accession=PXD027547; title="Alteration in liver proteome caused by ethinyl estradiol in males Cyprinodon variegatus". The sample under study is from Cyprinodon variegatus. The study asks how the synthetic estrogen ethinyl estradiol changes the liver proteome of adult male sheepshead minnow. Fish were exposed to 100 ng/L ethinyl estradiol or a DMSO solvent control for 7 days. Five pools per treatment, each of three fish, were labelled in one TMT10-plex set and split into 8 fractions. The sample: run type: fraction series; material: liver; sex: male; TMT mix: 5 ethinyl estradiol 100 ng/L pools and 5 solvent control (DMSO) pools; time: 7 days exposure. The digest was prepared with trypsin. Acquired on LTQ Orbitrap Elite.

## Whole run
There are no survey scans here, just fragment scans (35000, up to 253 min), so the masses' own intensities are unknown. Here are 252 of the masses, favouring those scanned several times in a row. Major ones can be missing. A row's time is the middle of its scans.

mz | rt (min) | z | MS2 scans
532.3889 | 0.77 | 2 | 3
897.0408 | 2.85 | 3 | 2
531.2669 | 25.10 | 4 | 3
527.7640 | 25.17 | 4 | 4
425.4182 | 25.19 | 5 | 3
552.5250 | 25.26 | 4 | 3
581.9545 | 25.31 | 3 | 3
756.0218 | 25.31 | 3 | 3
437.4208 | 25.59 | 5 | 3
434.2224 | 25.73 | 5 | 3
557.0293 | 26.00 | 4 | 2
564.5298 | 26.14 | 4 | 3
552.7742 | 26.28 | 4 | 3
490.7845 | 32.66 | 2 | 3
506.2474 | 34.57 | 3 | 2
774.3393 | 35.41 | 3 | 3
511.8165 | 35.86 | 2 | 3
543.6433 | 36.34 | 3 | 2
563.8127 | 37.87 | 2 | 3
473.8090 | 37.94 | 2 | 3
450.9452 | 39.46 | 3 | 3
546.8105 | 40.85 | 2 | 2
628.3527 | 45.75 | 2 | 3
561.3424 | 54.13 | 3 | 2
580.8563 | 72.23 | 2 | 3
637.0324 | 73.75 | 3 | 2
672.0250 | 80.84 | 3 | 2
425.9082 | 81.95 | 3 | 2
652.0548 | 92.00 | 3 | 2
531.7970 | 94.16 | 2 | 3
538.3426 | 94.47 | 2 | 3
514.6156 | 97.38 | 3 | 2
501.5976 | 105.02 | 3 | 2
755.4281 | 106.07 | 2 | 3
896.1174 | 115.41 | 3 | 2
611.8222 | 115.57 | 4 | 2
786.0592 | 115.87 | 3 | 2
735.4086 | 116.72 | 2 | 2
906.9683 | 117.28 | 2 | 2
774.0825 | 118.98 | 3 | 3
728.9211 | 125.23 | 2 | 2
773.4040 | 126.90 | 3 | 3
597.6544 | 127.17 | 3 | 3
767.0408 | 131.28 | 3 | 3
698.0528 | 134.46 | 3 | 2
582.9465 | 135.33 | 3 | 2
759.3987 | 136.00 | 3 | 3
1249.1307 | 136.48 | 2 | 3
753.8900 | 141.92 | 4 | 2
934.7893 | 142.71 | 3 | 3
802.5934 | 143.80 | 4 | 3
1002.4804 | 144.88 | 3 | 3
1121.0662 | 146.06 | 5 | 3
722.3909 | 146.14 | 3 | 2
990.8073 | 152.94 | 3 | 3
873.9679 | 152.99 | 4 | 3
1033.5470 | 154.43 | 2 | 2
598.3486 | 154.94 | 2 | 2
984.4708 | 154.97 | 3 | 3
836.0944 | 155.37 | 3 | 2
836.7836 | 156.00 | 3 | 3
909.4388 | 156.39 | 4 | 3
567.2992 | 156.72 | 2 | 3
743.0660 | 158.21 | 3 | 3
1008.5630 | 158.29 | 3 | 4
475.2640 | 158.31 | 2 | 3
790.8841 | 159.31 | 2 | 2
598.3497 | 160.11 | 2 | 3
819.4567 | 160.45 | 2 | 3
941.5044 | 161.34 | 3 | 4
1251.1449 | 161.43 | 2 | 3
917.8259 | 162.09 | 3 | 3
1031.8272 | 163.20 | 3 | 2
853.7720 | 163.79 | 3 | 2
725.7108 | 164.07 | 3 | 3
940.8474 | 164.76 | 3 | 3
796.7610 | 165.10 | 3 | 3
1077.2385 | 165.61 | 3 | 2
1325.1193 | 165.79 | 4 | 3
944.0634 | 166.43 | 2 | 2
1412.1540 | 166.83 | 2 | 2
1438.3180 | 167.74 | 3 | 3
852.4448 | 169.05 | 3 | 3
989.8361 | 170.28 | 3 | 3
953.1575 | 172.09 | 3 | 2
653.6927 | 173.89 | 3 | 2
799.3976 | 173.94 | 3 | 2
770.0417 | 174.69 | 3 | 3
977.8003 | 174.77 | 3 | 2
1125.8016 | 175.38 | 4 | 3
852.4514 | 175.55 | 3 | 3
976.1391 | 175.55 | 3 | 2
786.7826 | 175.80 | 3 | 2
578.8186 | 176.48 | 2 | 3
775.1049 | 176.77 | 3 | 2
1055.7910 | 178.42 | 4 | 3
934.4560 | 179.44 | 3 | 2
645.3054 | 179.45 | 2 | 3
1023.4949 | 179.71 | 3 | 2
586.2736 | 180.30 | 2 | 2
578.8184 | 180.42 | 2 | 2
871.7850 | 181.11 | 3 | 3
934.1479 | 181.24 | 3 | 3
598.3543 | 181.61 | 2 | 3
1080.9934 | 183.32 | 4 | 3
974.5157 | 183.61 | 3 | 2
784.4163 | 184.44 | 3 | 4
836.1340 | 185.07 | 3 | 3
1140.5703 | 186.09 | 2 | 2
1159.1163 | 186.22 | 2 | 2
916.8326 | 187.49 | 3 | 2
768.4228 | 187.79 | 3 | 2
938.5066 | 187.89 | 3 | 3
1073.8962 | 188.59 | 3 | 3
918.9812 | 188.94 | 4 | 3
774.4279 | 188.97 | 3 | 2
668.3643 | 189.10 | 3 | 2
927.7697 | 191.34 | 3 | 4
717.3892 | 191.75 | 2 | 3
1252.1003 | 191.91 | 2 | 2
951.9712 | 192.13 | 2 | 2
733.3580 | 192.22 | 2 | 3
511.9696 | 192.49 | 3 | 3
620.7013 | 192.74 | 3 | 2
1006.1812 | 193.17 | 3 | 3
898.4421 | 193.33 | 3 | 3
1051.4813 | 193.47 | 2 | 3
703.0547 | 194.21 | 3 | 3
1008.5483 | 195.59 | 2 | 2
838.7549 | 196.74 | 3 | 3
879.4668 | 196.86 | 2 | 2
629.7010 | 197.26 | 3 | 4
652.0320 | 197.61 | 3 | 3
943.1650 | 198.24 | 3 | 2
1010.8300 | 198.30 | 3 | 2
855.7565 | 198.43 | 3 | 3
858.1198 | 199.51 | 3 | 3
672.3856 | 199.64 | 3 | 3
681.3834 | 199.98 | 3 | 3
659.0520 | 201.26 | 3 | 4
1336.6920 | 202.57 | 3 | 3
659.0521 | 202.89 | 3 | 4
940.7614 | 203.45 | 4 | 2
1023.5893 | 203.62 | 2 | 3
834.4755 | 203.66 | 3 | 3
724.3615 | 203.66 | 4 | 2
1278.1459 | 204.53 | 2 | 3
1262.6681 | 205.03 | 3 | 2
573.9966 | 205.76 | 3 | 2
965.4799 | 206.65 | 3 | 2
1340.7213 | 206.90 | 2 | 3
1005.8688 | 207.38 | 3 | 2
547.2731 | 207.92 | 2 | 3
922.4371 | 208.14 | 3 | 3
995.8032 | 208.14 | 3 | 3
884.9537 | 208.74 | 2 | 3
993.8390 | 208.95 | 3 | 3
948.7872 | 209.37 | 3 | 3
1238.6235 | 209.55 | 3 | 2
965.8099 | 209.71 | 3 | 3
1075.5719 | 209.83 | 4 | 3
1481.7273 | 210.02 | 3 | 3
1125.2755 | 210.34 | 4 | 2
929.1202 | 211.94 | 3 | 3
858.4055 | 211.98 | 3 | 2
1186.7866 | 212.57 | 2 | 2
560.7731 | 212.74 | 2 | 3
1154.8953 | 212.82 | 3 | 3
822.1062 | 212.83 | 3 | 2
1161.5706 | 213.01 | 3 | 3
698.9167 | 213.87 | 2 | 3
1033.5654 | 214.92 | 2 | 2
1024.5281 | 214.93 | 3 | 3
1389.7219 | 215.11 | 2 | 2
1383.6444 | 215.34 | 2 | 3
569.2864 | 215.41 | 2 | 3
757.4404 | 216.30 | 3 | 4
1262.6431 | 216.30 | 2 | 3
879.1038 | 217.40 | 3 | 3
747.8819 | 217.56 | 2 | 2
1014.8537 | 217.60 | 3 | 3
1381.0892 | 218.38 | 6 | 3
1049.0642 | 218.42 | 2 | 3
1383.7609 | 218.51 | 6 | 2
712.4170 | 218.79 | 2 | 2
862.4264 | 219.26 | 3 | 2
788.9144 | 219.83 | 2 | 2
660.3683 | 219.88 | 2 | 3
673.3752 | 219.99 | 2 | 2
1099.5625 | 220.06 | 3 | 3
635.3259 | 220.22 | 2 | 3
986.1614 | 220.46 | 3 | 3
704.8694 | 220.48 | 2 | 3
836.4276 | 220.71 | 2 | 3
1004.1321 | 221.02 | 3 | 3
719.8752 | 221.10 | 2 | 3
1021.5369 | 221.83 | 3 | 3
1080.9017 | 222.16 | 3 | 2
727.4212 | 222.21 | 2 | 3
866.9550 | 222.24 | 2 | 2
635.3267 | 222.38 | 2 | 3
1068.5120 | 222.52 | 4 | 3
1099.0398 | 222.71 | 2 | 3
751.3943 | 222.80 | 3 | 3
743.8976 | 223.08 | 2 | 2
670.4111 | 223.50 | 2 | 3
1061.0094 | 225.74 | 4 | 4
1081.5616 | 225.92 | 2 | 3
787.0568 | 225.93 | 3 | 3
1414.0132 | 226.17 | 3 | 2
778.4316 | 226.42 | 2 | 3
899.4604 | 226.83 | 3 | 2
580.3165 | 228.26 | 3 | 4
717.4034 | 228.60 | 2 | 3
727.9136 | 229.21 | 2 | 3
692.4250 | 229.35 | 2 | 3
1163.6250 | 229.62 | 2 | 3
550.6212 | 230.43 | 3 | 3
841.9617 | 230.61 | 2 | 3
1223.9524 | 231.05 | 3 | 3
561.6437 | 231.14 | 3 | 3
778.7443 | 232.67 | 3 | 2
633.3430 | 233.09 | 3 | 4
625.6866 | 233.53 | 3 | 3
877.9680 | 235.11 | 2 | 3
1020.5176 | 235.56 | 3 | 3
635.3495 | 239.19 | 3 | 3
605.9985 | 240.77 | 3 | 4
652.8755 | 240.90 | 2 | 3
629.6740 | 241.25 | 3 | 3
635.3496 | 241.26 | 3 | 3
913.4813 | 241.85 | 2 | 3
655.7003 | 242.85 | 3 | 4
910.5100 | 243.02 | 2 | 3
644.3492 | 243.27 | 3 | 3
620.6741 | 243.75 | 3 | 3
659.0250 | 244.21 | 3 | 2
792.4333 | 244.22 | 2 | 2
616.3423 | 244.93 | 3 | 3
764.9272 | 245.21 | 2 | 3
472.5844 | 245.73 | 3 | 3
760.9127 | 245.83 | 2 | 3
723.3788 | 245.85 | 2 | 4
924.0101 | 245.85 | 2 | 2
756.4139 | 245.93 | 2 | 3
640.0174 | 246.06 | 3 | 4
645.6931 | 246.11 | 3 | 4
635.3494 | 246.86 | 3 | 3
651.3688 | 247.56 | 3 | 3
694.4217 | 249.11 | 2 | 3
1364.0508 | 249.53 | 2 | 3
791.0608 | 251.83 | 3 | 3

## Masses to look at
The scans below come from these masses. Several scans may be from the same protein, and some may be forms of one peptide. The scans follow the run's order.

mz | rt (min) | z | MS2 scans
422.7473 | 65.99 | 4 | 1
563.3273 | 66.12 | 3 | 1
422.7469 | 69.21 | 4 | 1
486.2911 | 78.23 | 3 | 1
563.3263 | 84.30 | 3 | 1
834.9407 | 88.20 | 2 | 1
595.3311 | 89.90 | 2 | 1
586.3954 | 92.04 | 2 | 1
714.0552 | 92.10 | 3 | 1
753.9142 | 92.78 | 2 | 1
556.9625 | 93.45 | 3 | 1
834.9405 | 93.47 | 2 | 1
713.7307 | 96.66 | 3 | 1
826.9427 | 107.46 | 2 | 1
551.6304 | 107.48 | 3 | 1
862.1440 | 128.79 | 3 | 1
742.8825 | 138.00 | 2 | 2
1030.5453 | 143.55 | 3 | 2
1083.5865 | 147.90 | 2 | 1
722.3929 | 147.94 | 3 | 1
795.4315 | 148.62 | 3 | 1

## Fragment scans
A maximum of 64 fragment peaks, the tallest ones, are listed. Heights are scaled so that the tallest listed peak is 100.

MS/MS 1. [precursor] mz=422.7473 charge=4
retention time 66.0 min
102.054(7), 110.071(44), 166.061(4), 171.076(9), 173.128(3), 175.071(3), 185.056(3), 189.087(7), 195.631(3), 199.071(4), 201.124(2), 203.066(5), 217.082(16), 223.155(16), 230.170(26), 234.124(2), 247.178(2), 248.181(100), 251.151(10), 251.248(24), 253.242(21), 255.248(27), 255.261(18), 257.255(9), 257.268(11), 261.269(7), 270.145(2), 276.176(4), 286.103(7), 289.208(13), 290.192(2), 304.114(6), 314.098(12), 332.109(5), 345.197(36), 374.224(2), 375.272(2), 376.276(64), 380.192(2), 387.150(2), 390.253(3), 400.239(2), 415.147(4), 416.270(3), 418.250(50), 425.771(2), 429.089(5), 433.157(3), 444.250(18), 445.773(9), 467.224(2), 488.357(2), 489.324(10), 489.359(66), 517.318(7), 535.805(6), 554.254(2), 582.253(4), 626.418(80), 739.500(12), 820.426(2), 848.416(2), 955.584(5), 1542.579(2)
Candidates, best first:
- [+229.1629]-TSVTDSEIHIK[+229.1629] 99%
Annotation: 102.054 [imm. E], 110.071 [imm. H], 173.128 [VT-28 internal], 175.071 [DS-28 internal], 185.056 [DS-18 internal], 189.087 [TD-28 internal], 199.071 [TD-18 internal], 201.124 [VT internal], 203.066 [DS internal], 217.082 [TD internal], 223.155 [IH-28 internal], 230.170 [cleaved tag], 251.151 [IH internal], 286.103 [TDS-18 internal], 304.114 [TDS internal], 314.098 [DSE-18 internal], 332.109 [DSE internal], 376.276 [y1], 380.192 [EIH internal], 390.253 [a2], 400.239 [b2-18], 418.250 [b2], 425.771 [y5-18^2], 433.157 [TDSE internal], 467.224 [SEIH internal], 489.324 [a3], 489.359 [y2], 517.318 [b3], 535.805 [y7^2], 626.418 [y3], 739.500 [y4], 820.426 [b6], 955.584 [y6]

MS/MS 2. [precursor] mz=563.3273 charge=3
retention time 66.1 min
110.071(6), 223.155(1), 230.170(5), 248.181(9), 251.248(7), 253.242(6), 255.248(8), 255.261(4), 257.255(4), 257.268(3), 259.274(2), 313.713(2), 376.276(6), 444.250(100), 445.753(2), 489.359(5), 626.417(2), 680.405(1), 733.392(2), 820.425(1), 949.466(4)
Same neutral mass as scan 1, at another charge and at about the same time. Shared peaks include that scan's b6, y1, y2 and y3.
Candidates, best first:
- [+229.1629]-TSVTDSEIHIK[+229.1629] 99%
Annotation: 110.071 [imm. H], 230.170 [cleaved tag], 313.713 [y3^2], 376.276 [y1], 489.359 [y2], 626.417 [y3], 733.392 [b5], 820.425 [b6], 949.466 [b7]

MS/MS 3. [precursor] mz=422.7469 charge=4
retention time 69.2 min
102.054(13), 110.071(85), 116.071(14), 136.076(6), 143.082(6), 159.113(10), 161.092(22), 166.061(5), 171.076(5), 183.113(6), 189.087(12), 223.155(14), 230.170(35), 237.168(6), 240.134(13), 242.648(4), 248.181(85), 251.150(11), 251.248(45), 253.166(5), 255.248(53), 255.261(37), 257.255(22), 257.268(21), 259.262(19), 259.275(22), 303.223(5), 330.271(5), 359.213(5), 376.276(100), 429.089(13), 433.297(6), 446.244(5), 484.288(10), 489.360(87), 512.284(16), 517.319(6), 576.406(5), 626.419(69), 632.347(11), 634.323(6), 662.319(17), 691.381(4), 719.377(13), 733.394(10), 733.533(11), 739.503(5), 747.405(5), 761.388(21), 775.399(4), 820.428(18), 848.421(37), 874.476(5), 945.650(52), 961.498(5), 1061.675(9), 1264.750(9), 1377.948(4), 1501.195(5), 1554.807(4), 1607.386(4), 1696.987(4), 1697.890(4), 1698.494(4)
Same neutral mass as scan 2, in a different charge state, but 3 min later. The peaks in common include that scan's b5, b6, y1, y2 and y3.
Candidates, best first:
- [+229.1629]-TSVTDSEIHIK[+229.1629] 99%
Annotation: 102.054 [imm. E], 110.071 [imm. H], 230.170 [cleaved tag], 303.223 [a1], 376.276 [y1], 489.360 [y2], 517.319 [b3], 626.419 [y3], 733.394 [b5], 739.503 [y4], 820.428 [b6]

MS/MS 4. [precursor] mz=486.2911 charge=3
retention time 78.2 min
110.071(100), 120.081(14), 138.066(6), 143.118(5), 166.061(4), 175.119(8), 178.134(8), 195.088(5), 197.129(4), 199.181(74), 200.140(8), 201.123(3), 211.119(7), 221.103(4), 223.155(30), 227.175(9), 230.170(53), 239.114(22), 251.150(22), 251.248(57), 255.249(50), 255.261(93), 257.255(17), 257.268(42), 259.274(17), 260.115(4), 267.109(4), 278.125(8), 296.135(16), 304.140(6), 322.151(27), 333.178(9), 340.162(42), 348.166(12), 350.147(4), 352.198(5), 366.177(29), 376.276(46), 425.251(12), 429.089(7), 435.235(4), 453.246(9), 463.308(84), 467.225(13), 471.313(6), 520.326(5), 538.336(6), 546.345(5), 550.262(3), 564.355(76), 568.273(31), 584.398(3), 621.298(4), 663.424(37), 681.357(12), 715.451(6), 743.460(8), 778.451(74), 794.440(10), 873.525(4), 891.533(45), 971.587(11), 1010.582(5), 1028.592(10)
Candidates, best first:
- LITTHLDVTSK[+229.1629] 99%
Annotation: 110.071 [imm. H], 199.181 [a2], 201.123 [VT internal], 211.119 [TH-28 internal], 221.103 [TH-18 internal], 223.155 [y2-18^2], 227.175 [b2], 230.170 [cleaved tag], 239.114 [TH internal], 251.150 [HL internal], 322.151 [TTH-18 internal], 340.162 [TTH internal], 352.198 [THL internal], 366.177 [HLD internal], 376.276 [y1], 453.246 [ITTH internal], 463.308 [y2], 467.225 [THLD internal], 546.345 [y3-18], 564.355 [y3], 663.424 [y4], 778.451 [y5], 794.440 [b7], 873.525 [y6-18], 891.533 [y6], 1010.582 [y7-18], 1028.592 [y7]

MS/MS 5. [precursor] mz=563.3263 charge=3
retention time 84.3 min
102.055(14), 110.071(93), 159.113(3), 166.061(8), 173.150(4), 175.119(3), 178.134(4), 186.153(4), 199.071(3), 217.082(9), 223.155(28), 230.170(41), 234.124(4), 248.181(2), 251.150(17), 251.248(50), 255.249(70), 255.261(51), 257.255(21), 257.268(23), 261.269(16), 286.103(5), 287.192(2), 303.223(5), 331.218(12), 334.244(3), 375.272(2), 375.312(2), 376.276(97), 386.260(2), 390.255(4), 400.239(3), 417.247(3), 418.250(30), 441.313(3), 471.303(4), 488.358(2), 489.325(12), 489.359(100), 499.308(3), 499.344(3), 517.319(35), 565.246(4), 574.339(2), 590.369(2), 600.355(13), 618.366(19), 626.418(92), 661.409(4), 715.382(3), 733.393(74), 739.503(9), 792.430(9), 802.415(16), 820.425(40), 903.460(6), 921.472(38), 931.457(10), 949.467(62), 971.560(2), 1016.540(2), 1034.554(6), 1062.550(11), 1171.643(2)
The same neutral mass as scan 3, at another charge, but 15 min later. The peaks in common include that scan's b3, b5, b6, y1, y2, y3 and y4.
Candidates, best first:
- [+229.1629]-TSVTDSEIHIK[+229.1629] 99%
Annotation: 102.055 [imm. E], 110.071 [imm. H], 199.071 [TD-18 internal], 217.082 [TD internal], 223.155 [IH-28 internal], 230.170 [cleaved tag], 251.150 [IH internal], 303.223 [a1], 331.218 [b1], 376.276 [y1], 390.255 [a2], 400.239 [b2-18], 418.250 [b2], 489.325 [a3], 489.359 [y2], 499.308 [b3-18], 517.319 [b3], 590.369 [a4], 600.355 [b4-18], 618.366 [b4], 626.418 [y3], 715.382 [b5-18], 733.393 [b5], 739.503 [y4], 792.430 [a6], 802.415 [b6-18], 820.425 [b6], 921.472 [a7], 931.457 [b7-18], 949.467 [b7], 1034.554 [a8], 1062.550 [b8], 1171.643 [y8]

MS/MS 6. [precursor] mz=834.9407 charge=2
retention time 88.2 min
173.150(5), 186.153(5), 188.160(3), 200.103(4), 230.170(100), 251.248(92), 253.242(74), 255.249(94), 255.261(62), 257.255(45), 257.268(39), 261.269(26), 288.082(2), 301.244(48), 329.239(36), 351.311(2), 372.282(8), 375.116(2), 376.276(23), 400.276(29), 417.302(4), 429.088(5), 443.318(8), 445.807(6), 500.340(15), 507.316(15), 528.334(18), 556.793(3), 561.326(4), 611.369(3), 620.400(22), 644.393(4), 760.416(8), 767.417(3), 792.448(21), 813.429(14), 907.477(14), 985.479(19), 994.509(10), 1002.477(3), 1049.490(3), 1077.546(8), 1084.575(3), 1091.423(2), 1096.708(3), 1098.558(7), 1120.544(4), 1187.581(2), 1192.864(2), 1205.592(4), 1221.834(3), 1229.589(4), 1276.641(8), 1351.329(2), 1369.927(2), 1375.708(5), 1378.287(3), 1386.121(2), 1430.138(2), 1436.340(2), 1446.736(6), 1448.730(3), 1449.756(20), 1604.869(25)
Candidates, best first:
- [+229.1629]-VAQM[+15.9949]SDGDLMK[+229.1629] 99%
Annotation: 230.170 [cleaved tag], 288.082 [DGD internal], 301.244 [a1], 329.239 [b1], 372.282 [a2], 375.116 [SDGD internal], 376.276 [y1], 400.276 [b2], 500.340 [a3], 507.316 [y2], 528.334 [b3], 611.369 [b4-64], 620.400 [y3], 792.448 [y5], 813.429 [b6-64], 907.477 [y6], 985.479 [b8-64], 994.509 [y7], 1077.546 [y8-64], 1098.558 [b9-64], 1276.641 [y10-64]

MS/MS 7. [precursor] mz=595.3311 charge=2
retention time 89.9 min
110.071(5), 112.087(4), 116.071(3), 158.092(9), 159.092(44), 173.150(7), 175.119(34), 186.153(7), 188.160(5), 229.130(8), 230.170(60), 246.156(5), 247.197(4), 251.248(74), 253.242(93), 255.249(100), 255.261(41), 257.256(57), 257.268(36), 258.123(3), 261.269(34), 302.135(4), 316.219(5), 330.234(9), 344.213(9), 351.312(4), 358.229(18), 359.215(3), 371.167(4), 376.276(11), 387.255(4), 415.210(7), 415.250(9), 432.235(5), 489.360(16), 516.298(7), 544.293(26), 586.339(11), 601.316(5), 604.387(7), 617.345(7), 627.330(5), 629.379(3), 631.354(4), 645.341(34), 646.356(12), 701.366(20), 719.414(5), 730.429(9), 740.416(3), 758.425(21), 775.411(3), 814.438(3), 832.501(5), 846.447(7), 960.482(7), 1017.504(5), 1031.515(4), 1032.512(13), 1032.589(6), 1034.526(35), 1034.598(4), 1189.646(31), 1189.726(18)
Candidates, best first:
- [+229.1629]-NAETLWAR 99%
Annotation: 112.087 [imm. R-17], 158.092 [y1-17], 159.092 [imm. W], 175.119 [y1], 229.130 [y2-17], 230.170 [cleaved tag], 246.156 [y2], 302.135 [AET internal], 316.219 [a1], 344.213 [b1], 387.255 [a2], 415.210 [y3-17], 415.250 [b2], 432.235 [y3], 516.298 [a3], 544.293 [b3], 617.345 [a4], 627.330 [b4-18], 645.341 [b4], 730.429 [a5], 740.416 [b5-18], 758.425 [b5], 775.411 [y6], 846.447 [y7], 1189.646 [p]

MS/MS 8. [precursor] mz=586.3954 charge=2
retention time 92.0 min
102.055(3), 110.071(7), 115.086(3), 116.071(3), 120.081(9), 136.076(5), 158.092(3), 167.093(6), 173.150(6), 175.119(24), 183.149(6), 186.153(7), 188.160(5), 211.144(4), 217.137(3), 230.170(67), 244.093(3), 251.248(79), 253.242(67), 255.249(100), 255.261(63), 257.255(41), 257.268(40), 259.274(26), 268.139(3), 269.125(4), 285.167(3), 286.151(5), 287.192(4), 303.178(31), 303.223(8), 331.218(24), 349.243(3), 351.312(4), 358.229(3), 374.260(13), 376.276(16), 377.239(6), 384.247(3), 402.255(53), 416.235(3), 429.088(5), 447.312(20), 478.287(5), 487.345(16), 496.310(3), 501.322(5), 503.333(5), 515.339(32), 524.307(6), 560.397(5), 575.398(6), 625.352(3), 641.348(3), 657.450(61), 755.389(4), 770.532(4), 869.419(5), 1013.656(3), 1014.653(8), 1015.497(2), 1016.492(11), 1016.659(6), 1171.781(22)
Candidates, best first:
- [+229.1629]-TAIPIAK[+229.1629] 99%
Annotation: 230.170 [cleaved tag], 303.223 [a1], 331.218 [b1], 374.260 [a2], 376.276 [y1], 384.247 [b2-18], 402.255 [b2], 447.312 [y2], 487.345 [a3], 515.339 [b3], 560.397 [y3], 657.450 [y4], 770.532 [y5], 1171.781 [p]

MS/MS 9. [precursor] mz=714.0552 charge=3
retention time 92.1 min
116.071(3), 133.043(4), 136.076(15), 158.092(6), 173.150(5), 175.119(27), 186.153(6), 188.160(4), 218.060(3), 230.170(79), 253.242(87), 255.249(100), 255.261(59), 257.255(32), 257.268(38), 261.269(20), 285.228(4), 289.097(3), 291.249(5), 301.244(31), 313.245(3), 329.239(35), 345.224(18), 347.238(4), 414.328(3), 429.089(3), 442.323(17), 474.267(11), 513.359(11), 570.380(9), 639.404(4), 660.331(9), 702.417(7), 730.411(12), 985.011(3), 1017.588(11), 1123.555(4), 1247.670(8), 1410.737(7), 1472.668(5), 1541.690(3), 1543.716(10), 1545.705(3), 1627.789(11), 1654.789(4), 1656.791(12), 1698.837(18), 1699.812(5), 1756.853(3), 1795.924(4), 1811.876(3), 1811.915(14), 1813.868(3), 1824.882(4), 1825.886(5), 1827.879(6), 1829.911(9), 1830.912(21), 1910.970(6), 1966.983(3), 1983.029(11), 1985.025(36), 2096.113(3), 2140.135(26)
Candidates, best first:
- [+229.1629]-VIAGC[+57.0215]YTEK[+229.1629]GEEGLR 99%
Annotation: 133.043 [imm. C(cam)], 136.076 [imm. Y], 158.092 [y1-17], 175.119 [y1], 230.170 [cleaved tag], 289.097 [AGC[+57.0215] internal], 301.244 [a1], 329.239 [b1], 345.224 [y3], 414.328 [a2], 442.323 [b2], 474.267 [y4], 513.359 [b3], 570.380 [b4], 660.331 [y6], 702.417 [a5], 730.411 [b5], 1017.588 [y7], 1123.555 [b8], 1247.670 [y9], 1410.737 [y10], 1627.789 [y12], 1698.837 [y13], 1795.924 [b12], 1811.915 [y14], 2140.135 [p]

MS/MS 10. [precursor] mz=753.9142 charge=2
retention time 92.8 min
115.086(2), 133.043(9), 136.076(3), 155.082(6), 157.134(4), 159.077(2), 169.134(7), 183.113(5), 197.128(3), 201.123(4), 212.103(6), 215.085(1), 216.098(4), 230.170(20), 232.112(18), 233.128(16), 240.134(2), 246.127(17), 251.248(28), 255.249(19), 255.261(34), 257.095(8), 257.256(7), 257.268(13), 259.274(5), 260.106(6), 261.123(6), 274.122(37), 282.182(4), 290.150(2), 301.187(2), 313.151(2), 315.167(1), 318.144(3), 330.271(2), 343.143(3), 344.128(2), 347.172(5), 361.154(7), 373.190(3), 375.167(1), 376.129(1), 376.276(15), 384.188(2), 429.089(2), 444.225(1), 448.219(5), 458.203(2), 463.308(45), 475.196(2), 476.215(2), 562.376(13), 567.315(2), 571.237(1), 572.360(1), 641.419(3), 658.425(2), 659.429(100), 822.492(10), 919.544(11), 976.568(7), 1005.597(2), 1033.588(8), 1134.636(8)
Candidates, best first:
- IC[+57.0215]VTGGPYPVSK[+229.1629] 99%
Annotation: 133.043 [imm. C(cam)], 136.076 [imm. Y], 155.082 [GP internal], 159.077 [TG internal], 169.134 [PV-28 internal], 183.113 [VT-18 internal], 197.128 [PV internal], 201.123 [VT internal], 212.103 [GGP internal], 216.098 [TGG internal], 230.170 [cleaved tag], 232.112 [C[+57.0215]V-28 internal], 233.128 [PY-28 internal], 246.127 [a2], 260.106 [C[+57.0215]V internal], 261.123 [PY internal], 274.122 [b2], 313.151 [TGGP internal], 315.167 [VTGG internal], 318.144 [GPY internal], 343.143 [C[+57.0215]VT-18 internal], 361.154 [C[+57.0215]VT internal], 373.190 [b3], 375.167 [GGPY internal], 376.276 [y1], 463.308 [y2], 562.376 [y3], 641.419 [y4-18], 659.429 [y4], 822.492 [y5], 919.544 [y6], 976.568 [y7], 1033.588 [y8], 1134.636 [y9]

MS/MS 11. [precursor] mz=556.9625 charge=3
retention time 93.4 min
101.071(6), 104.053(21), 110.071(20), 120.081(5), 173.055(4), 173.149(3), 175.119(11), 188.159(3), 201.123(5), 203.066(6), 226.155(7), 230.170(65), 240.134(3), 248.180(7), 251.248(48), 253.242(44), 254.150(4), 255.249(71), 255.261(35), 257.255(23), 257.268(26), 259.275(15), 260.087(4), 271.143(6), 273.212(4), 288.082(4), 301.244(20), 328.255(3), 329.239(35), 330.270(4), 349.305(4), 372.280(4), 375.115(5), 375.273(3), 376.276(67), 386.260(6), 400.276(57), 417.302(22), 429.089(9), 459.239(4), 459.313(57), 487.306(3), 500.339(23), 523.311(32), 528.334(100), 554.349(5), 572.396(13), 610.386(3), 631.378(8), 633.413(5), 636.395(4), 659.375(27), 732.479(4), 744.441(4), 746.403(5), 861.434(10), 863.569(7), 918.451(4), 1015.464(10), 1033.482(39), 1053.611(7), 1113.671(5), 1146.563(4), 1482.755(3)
The same neutral mass as scan 6, in a different charge state, but 5 min later. A modification may sit on another residue here, which would move the fragments between the two sites. Shared peaks include that scan's b1, b2, b3 and y1.
Candidates, best first:
- [+229.1629]-VAQMSDGDLM[+15.9949]K[+229.1629] 99%
Annotation: 101.071 [imm. Q], 104.053 [imm. M], 173.055 [DG internal], 203.066 [SD internal], 230.170 [cleaved tag], 260.087 [SDG internal], 288.082 [DGD internal], 301.244 [a1], 329.239 [b1], 372.280 [a2], 375.115 [SDGD internal], 376.276 [y1], 400.276 [b2], 459.313 [y2-64], 500.339 [a3], 523.311 [y2], 528.334 [b3], 572.396 [y3-64], 631.378 [a4], 636.395 [y3], 659.375 [b4], 744.441 [y5-64], 746.403 [b5], 861.434 [b6], 918.451 [b7], 1015.464 [b8-18], 1033.482 [b8], 1146.563 [b9]

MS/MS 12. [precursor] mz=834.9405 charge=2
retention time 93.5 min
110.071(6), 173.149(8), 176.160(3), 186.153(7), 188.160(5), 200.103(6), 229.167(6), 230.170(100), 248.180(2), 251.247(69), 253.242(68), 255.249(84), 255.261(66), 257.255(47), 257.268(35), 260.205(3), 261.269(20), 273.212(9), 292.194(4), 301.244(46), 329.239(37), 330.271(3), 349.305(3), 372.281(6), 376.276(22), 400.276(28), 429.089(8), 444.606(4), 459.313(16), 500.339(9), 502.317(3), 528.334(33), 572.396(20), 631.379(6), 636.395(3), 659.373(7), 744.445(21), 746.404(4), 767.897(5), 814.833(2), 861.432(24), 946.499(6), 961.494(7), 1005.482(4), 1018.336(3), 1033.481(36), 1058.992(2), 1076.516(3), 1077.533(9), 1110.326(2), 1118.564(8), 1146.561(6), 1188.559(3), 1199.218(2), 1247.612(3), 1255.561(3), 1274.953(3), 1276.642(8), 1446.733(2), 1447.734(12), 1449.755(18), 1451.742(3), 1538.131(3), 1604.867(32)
The same precursor as scan 6, but 5 min later. A modification may sit on another residue here, which would move the fragments between the two sites. The peaks in common include scan 6's b1, b2, b3 and y1.
Candidates, best first:
- [+229.1629]-VAQMSDGDLM[+15.9949]K[+229.1629] 99%
Annotation: 230.170 [cleaved tag], 301.244 [a1], 329.239 [b1], 372.281 [a2], 376.276 [y1], 400.276 [b2], 459.313 [y2-64], 500.339 [a3], 528.334 [b3], 572.396 [y3-64], 631.379 [a4], 636.395 [y3], 659.373 [b4], 744.445 [y5-64], 746.404 [b5], 861.432 [b6], 946.499 [y7-64], 1005.482 [a8], 1033.481 [b8], 1118.564 [a9], 1146.561 [b9], 1276.642 [y10-64]

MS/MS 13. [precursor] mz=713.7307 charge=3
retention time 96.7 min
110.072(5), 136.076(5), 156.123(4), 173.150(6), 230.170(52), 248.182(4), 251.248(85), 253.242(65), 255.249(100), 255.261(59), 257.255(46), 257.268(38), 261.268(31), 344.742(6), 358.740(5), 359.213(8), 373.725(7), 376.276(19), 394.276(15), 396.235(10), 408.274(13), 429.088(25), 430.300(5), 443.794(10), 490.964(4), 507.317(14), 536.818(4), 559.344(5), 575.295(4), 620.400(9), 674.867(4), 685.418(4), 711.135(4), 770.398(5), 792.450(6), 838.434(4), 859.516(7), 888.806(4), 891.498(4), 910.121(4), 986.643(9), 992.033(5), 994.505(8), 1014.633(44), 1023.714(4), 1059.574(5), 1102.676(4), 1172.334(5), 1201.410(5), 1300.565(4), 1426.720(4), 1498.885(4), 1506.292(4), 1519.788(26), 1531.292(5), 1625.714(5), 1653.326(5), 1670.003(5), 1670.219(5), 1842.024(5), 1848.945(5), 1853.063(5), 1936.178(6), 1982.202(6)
Relative to scan 6, the neutral mass is about 470.30 Da heavier. The peaks in common include scan 6's y1, y2, y3, y5 and y7.
Candidates, best first:
- [+229.1629]-EK[+229.1629]VAQMSDGDLMK[+229.1629] 99%
Annotation: 230.170 [cleaved tag], 358.740 [b2^2], 359.213 [b1], 376.276 [y1], 408.274 [b3^2], 443.794 [b4^2], 507.317 [y2], 620.400 [y3], 792.450 [y5], 986.643 [a5], 994.505 [y7], 1014.633 [b5], 1519.788 [b10]

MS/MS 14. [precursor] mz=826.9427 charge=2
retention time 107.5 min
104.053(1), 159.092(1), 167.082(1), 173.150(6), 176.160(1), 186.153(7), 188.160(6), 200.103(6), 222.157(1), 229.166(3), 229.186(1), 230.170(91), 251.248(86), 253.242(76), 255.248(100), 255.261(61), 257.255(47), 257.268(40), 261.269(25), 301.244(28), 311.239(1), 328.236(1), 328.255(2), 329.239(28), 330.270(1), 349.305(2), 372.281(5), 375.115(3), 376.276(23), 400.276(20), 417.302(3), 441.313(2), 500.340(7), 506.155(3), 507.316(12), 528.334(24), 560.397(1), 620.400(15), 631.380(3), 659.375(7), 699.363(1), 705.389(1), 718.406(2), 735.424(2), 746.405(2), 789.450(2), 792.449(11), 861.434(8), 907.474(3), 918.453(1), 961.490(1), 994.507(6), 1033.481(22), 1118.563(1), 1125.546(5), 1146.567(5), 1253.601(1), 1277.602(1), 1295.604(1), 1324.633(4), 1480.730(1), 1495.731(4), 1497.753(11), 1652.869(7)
Relative to scan 11, this peptide measures about 15.99 Da lighter. Shared peaks include that scan's b3, b4, b5, b6, b7, b8, b9 and y1. Moved by the same mass: that scan's y2 to 507.316, y3 to 620.400.
Candidates, best first:
- [+229.1629]-VAQMSDGDLMK[+229.1629] 99%
Annotation: 104.053 [imm. M], 230.170 [cleaved tag], 301.244 [a1], 329.239 [b1], 372.281 [a2], 375.115 [SDGD internal], 376.276 [y1], 400.276 [b2], 500.340 [a3], 507.316 [y2], 528.334 [b3], 620.400 [y3], 631.380 [a4], 659.375 [b4], 718.406 [y4-17], 735.424 [y4], 746.405 [b5], 792.449 [y5], 861.434 [b6], 907.474 [y6], 918.453 [b7], 994.507 [y7], 1033.481 [b8], 1118.563 [a9], 1125.546 [y8], 1146.567 [b9], 1253.601 [y9], 1277.602 [b10], 1324.633 [y10], 1652.869 [p]

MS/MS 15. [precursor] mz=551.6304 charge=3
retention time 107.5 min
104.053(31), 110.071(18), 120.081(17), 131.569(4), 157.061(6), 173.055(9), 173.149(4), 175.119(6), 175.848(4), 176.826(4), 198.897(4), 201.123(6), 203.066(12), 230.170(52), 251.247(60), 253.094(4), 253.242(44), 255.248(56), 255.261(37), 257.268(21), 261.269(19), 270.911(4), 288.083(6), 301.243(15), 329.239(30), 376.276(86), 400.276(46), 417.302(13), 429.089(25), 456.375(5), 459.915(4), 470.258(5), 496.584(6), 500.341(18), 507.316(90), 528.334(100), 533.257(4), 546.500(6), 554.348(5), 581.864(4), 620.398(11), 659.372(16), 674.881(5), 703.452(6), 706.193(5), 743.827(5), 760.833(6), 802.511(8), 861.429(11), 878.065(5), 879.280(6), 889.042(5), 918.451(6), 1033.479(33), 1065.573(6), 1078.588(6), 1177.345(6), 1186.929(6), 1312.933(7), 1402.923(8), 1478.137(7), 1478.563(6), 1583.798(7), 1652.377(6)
The same neutral mass as scan 14, in a different charge state and at about the same time. The peaks in common include that scan's b3, b4, b6, b7, b8, y1, y2 and y3.
Candidates, best first:
- [+229.1629]-VAQMSDGDLMK[+229.1629] 99%
Annotation: 104.053 [imm. M], 173.055 [DG internal], 203.066 [SD internal], 230.170 [cleaved tag], 288.083 [DGD internal], 301.243 [a1], 329.239 [b1], 376.276 [y1], 400.276 [b2], 500.341 [a3], 507.316 [y2], 528.334 [b3], 620.398 [y3], 659.372 [b4], 861.429 [b6], 918.451 [b7], 1033.479 [b8]

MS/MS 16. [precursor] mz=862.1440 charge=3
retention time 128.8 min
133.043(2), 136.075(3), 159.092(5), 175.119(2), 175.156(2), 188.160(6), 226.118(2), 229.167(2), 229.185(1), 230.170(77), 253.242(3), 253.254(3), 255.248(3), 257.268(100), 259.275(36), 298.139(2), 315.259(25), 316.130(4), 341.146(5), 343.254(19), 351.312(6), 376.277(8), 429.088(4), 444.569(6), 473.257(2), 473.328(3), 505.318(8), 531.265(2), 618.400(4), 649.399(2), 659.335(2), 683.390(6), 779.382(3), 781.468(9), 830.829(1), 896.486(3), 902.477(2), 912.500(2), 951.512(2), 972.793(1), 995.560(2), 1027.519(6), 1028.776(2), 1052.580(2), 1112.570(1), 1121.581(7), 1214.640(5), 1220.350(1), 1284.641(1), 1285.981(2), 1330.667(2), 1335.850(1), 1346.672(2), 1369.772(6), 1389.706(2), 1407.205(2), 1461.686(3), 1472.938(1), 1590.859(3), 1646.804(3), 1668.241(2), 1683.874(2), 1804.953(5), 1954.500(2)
Candidates, best first:
- [+229.1629]-LPQDVK[+229.1629]DDYGVDYIEK[+229.1629] 99%
Annotation: 136.075 [imm. Y], 230.170 [cleaved tag], 315.259 [a1], 341.146 [PQD internal], 343.254 [b1], 376.277 [y1], 505.318 [y2], 618.400 [y3], 683.390 [b4], 781.468 [y4], 896.486 [y5], 902.477 [b12^2], 912.500 [PQDVK[+229.1629]D internal], 951.512 [y12^2], 995.560 [y6], 1052.580 [y7], 1112.570 [y15-18^2], 1121.581 [y15^2], 1330.667 [y9], 1369.772 [b8]

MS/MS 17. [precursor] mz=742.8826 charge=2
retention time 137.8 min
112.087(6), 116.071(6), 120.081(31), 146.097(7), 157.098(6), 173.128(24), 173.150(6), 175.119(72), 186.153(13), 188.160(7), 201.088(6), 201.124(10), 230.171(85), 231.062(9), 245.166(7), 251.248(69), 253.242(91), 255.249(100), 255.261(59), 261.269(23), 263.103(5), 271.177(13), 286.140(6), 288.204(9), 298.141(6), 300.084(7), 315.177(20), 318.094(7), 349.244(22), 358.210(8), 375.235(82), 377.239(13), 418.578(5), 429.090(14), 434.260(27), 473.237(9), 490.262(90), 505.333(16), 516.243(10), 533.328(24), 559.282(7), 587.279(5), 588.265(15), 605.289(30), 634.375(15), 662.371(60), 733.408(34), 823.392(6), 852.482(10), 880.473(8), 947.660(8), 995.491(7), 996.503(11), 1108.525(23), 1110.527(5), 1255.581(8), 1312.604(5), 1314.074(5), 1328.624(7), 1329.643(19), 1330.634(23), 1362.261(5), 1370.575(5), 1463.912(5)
Candidates, best first:
- [+229.1629]-FGVEAFN[+0.9840]DSLR 99%
Annotation: 112.087 [imm. R-17], 120.081 [imm. F], 157.098 [GV internal], 173.128 [SL-28 internal], 175.119 [y1], 201.088 [EA internal], 201.124 [SL internal], 230.171 [cleaved tag], 231.062 [N[+0.9840]D internal], 263.103 [FN[+0.9840] internal], 271.177 [y2-17], 286.140 [GVE internal], 288.204 [y2], 300.084 [N[+0.9840]DS-18 internal], 318.094 [N[+0.9840]DS internal], 349.244 [a1], 358.210 [y3-17], 375.235 [y3], 377.239 [b1], 434.260 [b2], 473.237 [y4-17], 490.262 [y4], 505.333 [a3], 533.328 [b3], 587.279 [y5-18], 588.265 [y5-17], 605.289 [y5], 634.375 [a4], 662.371 [b4], 733.408 [b5], 823.392 [y7], 852.482 [a6], 880.473 [b6], 1108.525 [y10], 1110.527 [b8]

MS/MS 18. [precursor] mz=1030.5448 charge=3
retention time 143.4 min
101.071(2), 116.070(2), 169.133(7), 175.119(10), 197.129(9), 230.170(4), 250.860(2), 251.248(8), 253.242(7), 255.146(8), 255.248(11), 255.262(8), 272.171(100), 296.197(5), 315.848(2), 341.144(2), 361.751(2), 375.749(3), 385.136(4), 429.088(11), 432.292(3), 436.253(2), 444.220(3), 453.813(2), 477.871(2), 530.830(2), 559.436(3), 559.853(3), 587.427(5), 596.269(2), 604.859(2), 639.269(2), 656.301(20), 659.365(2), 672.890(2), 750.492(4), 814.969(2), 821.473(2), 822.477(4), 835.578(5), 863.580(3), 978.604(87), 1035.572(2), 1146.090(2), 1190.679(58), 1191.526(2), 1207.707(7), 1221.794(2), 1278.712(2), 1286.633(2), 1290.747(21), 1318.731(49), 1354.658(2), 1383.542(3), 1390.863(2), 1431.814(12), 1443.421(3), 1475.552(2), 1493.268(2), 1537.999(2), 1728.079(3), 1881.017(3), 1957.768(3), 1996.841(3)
Candidates, best first:
- [+229.1629]-K[+229.1629]YIDPDQLPVVYGGTLTDPDGDPR 90%
Annotation: 101.071 [imm. Q], 169.133 [PV-28 internal], 175.119 [y1], 197.129 [PV internal], 230.170 [cleaved tag], 255.146 [y2-17], 272.171 [y2], 296.197 [PVV internal], 341.144 [PDQ internal], 375.749 [b2^2], 385.136 [DPDG internal], 432.292 [b3^2], 444.220 [y4], 559.436 [a1], 587.427 [b1], 639.269 [y6-17], 656.301 [y6], 750.492 [b2], 835.578 [a3], 863.580 [b3], 978.604 [b4], 1190.679 [b6], 1290.747 [a7], 1318.731 [b7], 1431.814 [b8]

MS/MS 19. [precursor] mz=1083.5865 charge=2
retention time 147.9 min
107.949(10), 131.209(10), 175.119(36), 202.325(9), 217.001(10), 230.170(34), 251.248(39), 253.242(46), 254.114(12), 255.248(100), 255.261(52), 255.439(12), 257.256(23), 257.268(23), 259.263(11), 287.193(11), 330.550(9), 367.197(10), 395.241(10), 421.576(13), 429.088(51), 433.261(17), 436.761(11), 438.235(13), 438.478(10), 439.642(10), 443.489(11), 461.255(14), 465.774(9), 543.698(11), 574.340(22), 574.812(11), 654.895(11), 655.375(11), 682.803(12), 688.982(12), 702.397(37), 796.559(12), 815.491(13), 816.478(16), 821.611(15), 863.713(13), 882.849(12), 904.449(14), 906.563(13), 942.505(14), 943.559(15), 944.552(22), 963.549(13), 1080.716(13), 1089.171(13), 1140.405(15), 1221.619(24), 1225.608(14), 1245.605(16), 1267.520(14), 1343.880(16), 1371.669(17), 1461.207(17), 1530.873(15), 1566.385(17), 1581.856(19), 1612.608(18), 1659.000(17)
Candidates, best first:
- [+229.1629]-GSSLQLEYDVTAPSSLLR at M+1 80%
Annotation: 175.119 [y1], 230.170 [cleaved tag], 287.193 [b1], 433.261 [a3], 461.255 [b3], 574.340 [b4], 655.375 [y6-17], 702.397 [b5], 815.491 [b6], 943.559 [y9]

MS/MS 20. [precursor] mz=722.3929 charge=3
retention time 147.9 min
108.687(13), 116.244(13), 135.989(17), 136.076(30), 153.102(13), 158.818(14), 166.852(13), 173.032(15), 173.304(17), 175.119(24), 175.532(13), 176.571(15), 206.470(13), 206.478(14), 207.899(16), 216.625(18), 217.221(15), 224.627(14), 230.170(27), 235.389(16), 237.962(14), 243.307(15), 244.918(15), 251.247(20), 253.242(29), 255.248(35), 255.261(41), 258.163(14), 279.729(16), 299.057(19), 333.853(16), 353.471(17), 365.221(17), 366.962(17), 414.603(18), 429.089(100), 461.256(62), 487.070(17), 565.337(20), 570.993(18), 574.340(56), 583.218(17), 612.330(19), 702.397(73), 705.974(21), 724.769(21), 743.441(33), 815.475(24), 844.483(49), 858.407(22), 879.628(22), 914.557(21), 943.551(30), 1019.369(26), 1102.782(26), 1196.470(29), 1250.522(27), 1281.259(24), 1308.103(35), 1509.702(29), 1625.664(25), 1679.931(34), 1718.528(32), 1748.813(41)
Candidates, best first:
- [+229.1629]-GSSLQLEYDVTAPSSLLR 90%
Annotation: 136.076 [imm. Y], 175.119 [y1], 230.170 [cleaved tag], 461.256 [b3], 574.340 [b4], 702.397 [b5], 743.441 [y7], 815.475 [b6], 844.483 [y8], 943.551 [y9]

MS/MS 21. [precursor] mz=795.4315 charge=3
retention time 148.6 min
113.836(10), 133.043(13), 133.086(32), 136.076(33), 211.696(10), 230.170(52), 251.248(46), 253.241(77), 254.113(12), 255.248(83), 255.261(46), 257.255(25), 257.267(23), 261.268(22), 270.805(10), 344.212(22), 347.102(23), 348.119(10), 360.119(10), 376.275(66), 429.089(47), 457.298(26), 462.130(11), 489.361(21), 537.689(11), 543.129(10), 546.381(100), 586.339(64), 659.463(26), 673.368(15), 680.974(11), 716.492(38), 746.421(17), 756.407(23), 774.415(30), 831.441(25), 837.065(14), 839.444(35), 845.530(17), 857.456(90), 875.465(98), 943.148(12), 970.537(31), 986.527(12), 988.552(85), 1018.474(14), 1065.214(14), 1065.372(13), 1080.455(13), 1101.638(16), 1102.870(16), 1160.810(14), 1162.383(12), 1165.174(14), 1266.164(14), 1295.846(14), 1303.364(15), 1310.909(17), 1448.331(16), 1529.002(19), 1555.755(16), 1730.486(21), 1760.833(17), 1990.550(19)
Candidates, best first:
- [+229.1629]-NIESTTLIYDC[+57.0215]EGLGLK[+229.1629] 99%
Annotation: 133.043 [imm. C(cam)], 136.076 [imm. Y], 230.170 [cleaved tag], 344.212 [b1], 347.102 [C[+57.0215]EG internal], 376.275 [y1], 457.298 [b2], 462.130 [DC[+57.0215]EG internal], 489.361 [y2], 546.381 [y3], 586.339 [b3], 659.463 [y4], 673.368 [b4], 716.492 [y5], 746.421 [a5], 756.407 [b5-18], 774.415 [b5], 845.530 [y6], 857.456 [b6-18], 875.465 [b6], 970.537 [b7-18], 988.552 [b7], 1101.638 [b8]

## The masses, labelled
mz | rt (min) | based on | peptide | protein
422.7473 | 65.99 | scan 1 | [+229.1629]-TSVTDSEIHIK[+229.1629] | Retinol dehydrogenase 7-like (A0A3Q2CP54)
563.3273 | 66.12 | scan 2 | [+229.1629]-TSVTDSEIHIK[+229.1629] | Retinol dehydrogenase 7-like (A0A3Q2CP54)
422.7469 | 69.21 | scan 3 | [+229.1629]-TSVTDSEIHIK[+229.1629] | Retinol dehydrogenase 7-like (A0A3Q2CP54)
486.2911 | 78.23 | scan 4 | LITTHLDVTSK[+229.1629] | Retinol dehydrogenase 7-like (A0A3Q2CP54)
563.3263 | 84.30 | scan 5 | [+229.1629]-TSVTDSEIHIK[+229.1629] | Retinol dehydrogenase 7-like (A0A3Q2CP54)
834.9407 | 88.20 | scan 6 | [+229.1629]-VAQM[+15.9949]SDGDLMK[+229.1629] | Retinol dehydrogenase 7-like (A0A3Q2CP54)
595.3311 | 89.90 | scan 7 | [+229.1629]-NAETLWAR | Retinol dehydrogenase 7-like (A0A3Q2CP54)
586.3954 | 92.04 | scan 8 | [+229.1629]-TAIPIAK[+229.1629] | Retinol dehydrogenase 7-like (A0A3Q2CP54)
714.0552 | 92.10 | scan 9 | [+229.1629]-VIAGC[+57.0215]YTEK[+229.1629]GEEGLR | Retinol dehydrogenase 7-like (A0A3Q2CP54)
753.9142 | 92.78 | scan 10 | IC[+57.0215]VTGGPYPVSK[+229.1629] | Retinol dehydrogenase 7-like (A0A3Q2CP54)
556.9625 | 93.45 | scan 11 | [+229.1629]-VAQMSDGDLM[+15.9949]K[+229.1629] | Retinol dehydrogenase 7-like (A0A3Q2CP54)
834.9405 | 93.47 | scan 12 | [+229.1629]-VAQMSDGDLM[+15.9949]K[+229.1629] | Retinol dehydrogenase 7-like (A0A3Q2CP54)
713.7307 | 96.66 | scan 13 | [+229.1629]-EK[+229.1629]VAQMSDGDLMK[+229.1629] | Retinol dehydrogenase 7-like (A0A3Q2CP54)
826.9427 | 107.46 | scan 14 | [+229.1629]-VAQMSDGDLMK[+229.1629] | Retinol dehydrogenase 7-like (A0A3Q2CP54)
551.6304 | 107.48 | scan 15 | [+229.1629]-VAQMSDGDLMK[+229.1629] | Retinol dehydrogenase 7-like (A0A3Q2CP54)
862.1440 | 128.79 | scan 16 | [+229.1629]-LPQDVK[+229.1629]DDYGVDYIEK[+229.1629] | Retinol dehydrogenase 7-like (A0A3Q2CP54)
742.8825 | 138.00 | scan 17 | [+229.1629]-FGVEAFN[+0.9840]DSLR | Retinol dehydrogenase 7-like (A0A3Q2CP54)
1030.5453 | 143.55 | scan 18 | [+229.1629]-K[+229.1629]YIDPDQLPVVYGGTLTDPDGDPR | SEC14-like lipid binding 7 (A0A3Q2DXC8)
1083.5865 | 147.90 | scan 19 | [+229.1629]-GSSLQLEYDVTAPSSLLR at M+1 (uncertain) | SEC14-like lipid binding 7 (A0A3Q2DXC8), if the peptide is right
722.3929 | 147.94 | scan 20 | [+229.1629]-GSSLQLEYDVTAPSSLLR | SEC14-like lipid binding 7 (A0A3Q2DXC8)
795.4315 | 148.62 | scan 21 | [+229.1629]-NIESTTLIYDC[+57.0215]EGLGLK[+229.1629] | SEC14-like lipid binding 7 (A0A3Q2DXC8)

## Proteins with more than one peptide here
- Scans 1, 2, 3, 4, 5, 6, 7, 8, 9, 10, 11, 12, 13, 14, 15, 16 and 17: 10 peptides of Retinol dehydrogenase 7-like (A0A3Q2CP54). These scans cover residues 56-70, 77-87, 169-191, 211-245, 252-264 and 310-316 of its 319 residues.
- Scans 18, 20 and 21: 3 peptides of SEC14-like lipid binding 7 (A0A3Q2DXC8). These scans cover residues 72-88, 157-180 and 214-231 of its 293 residues. Scan 19 may belong here too.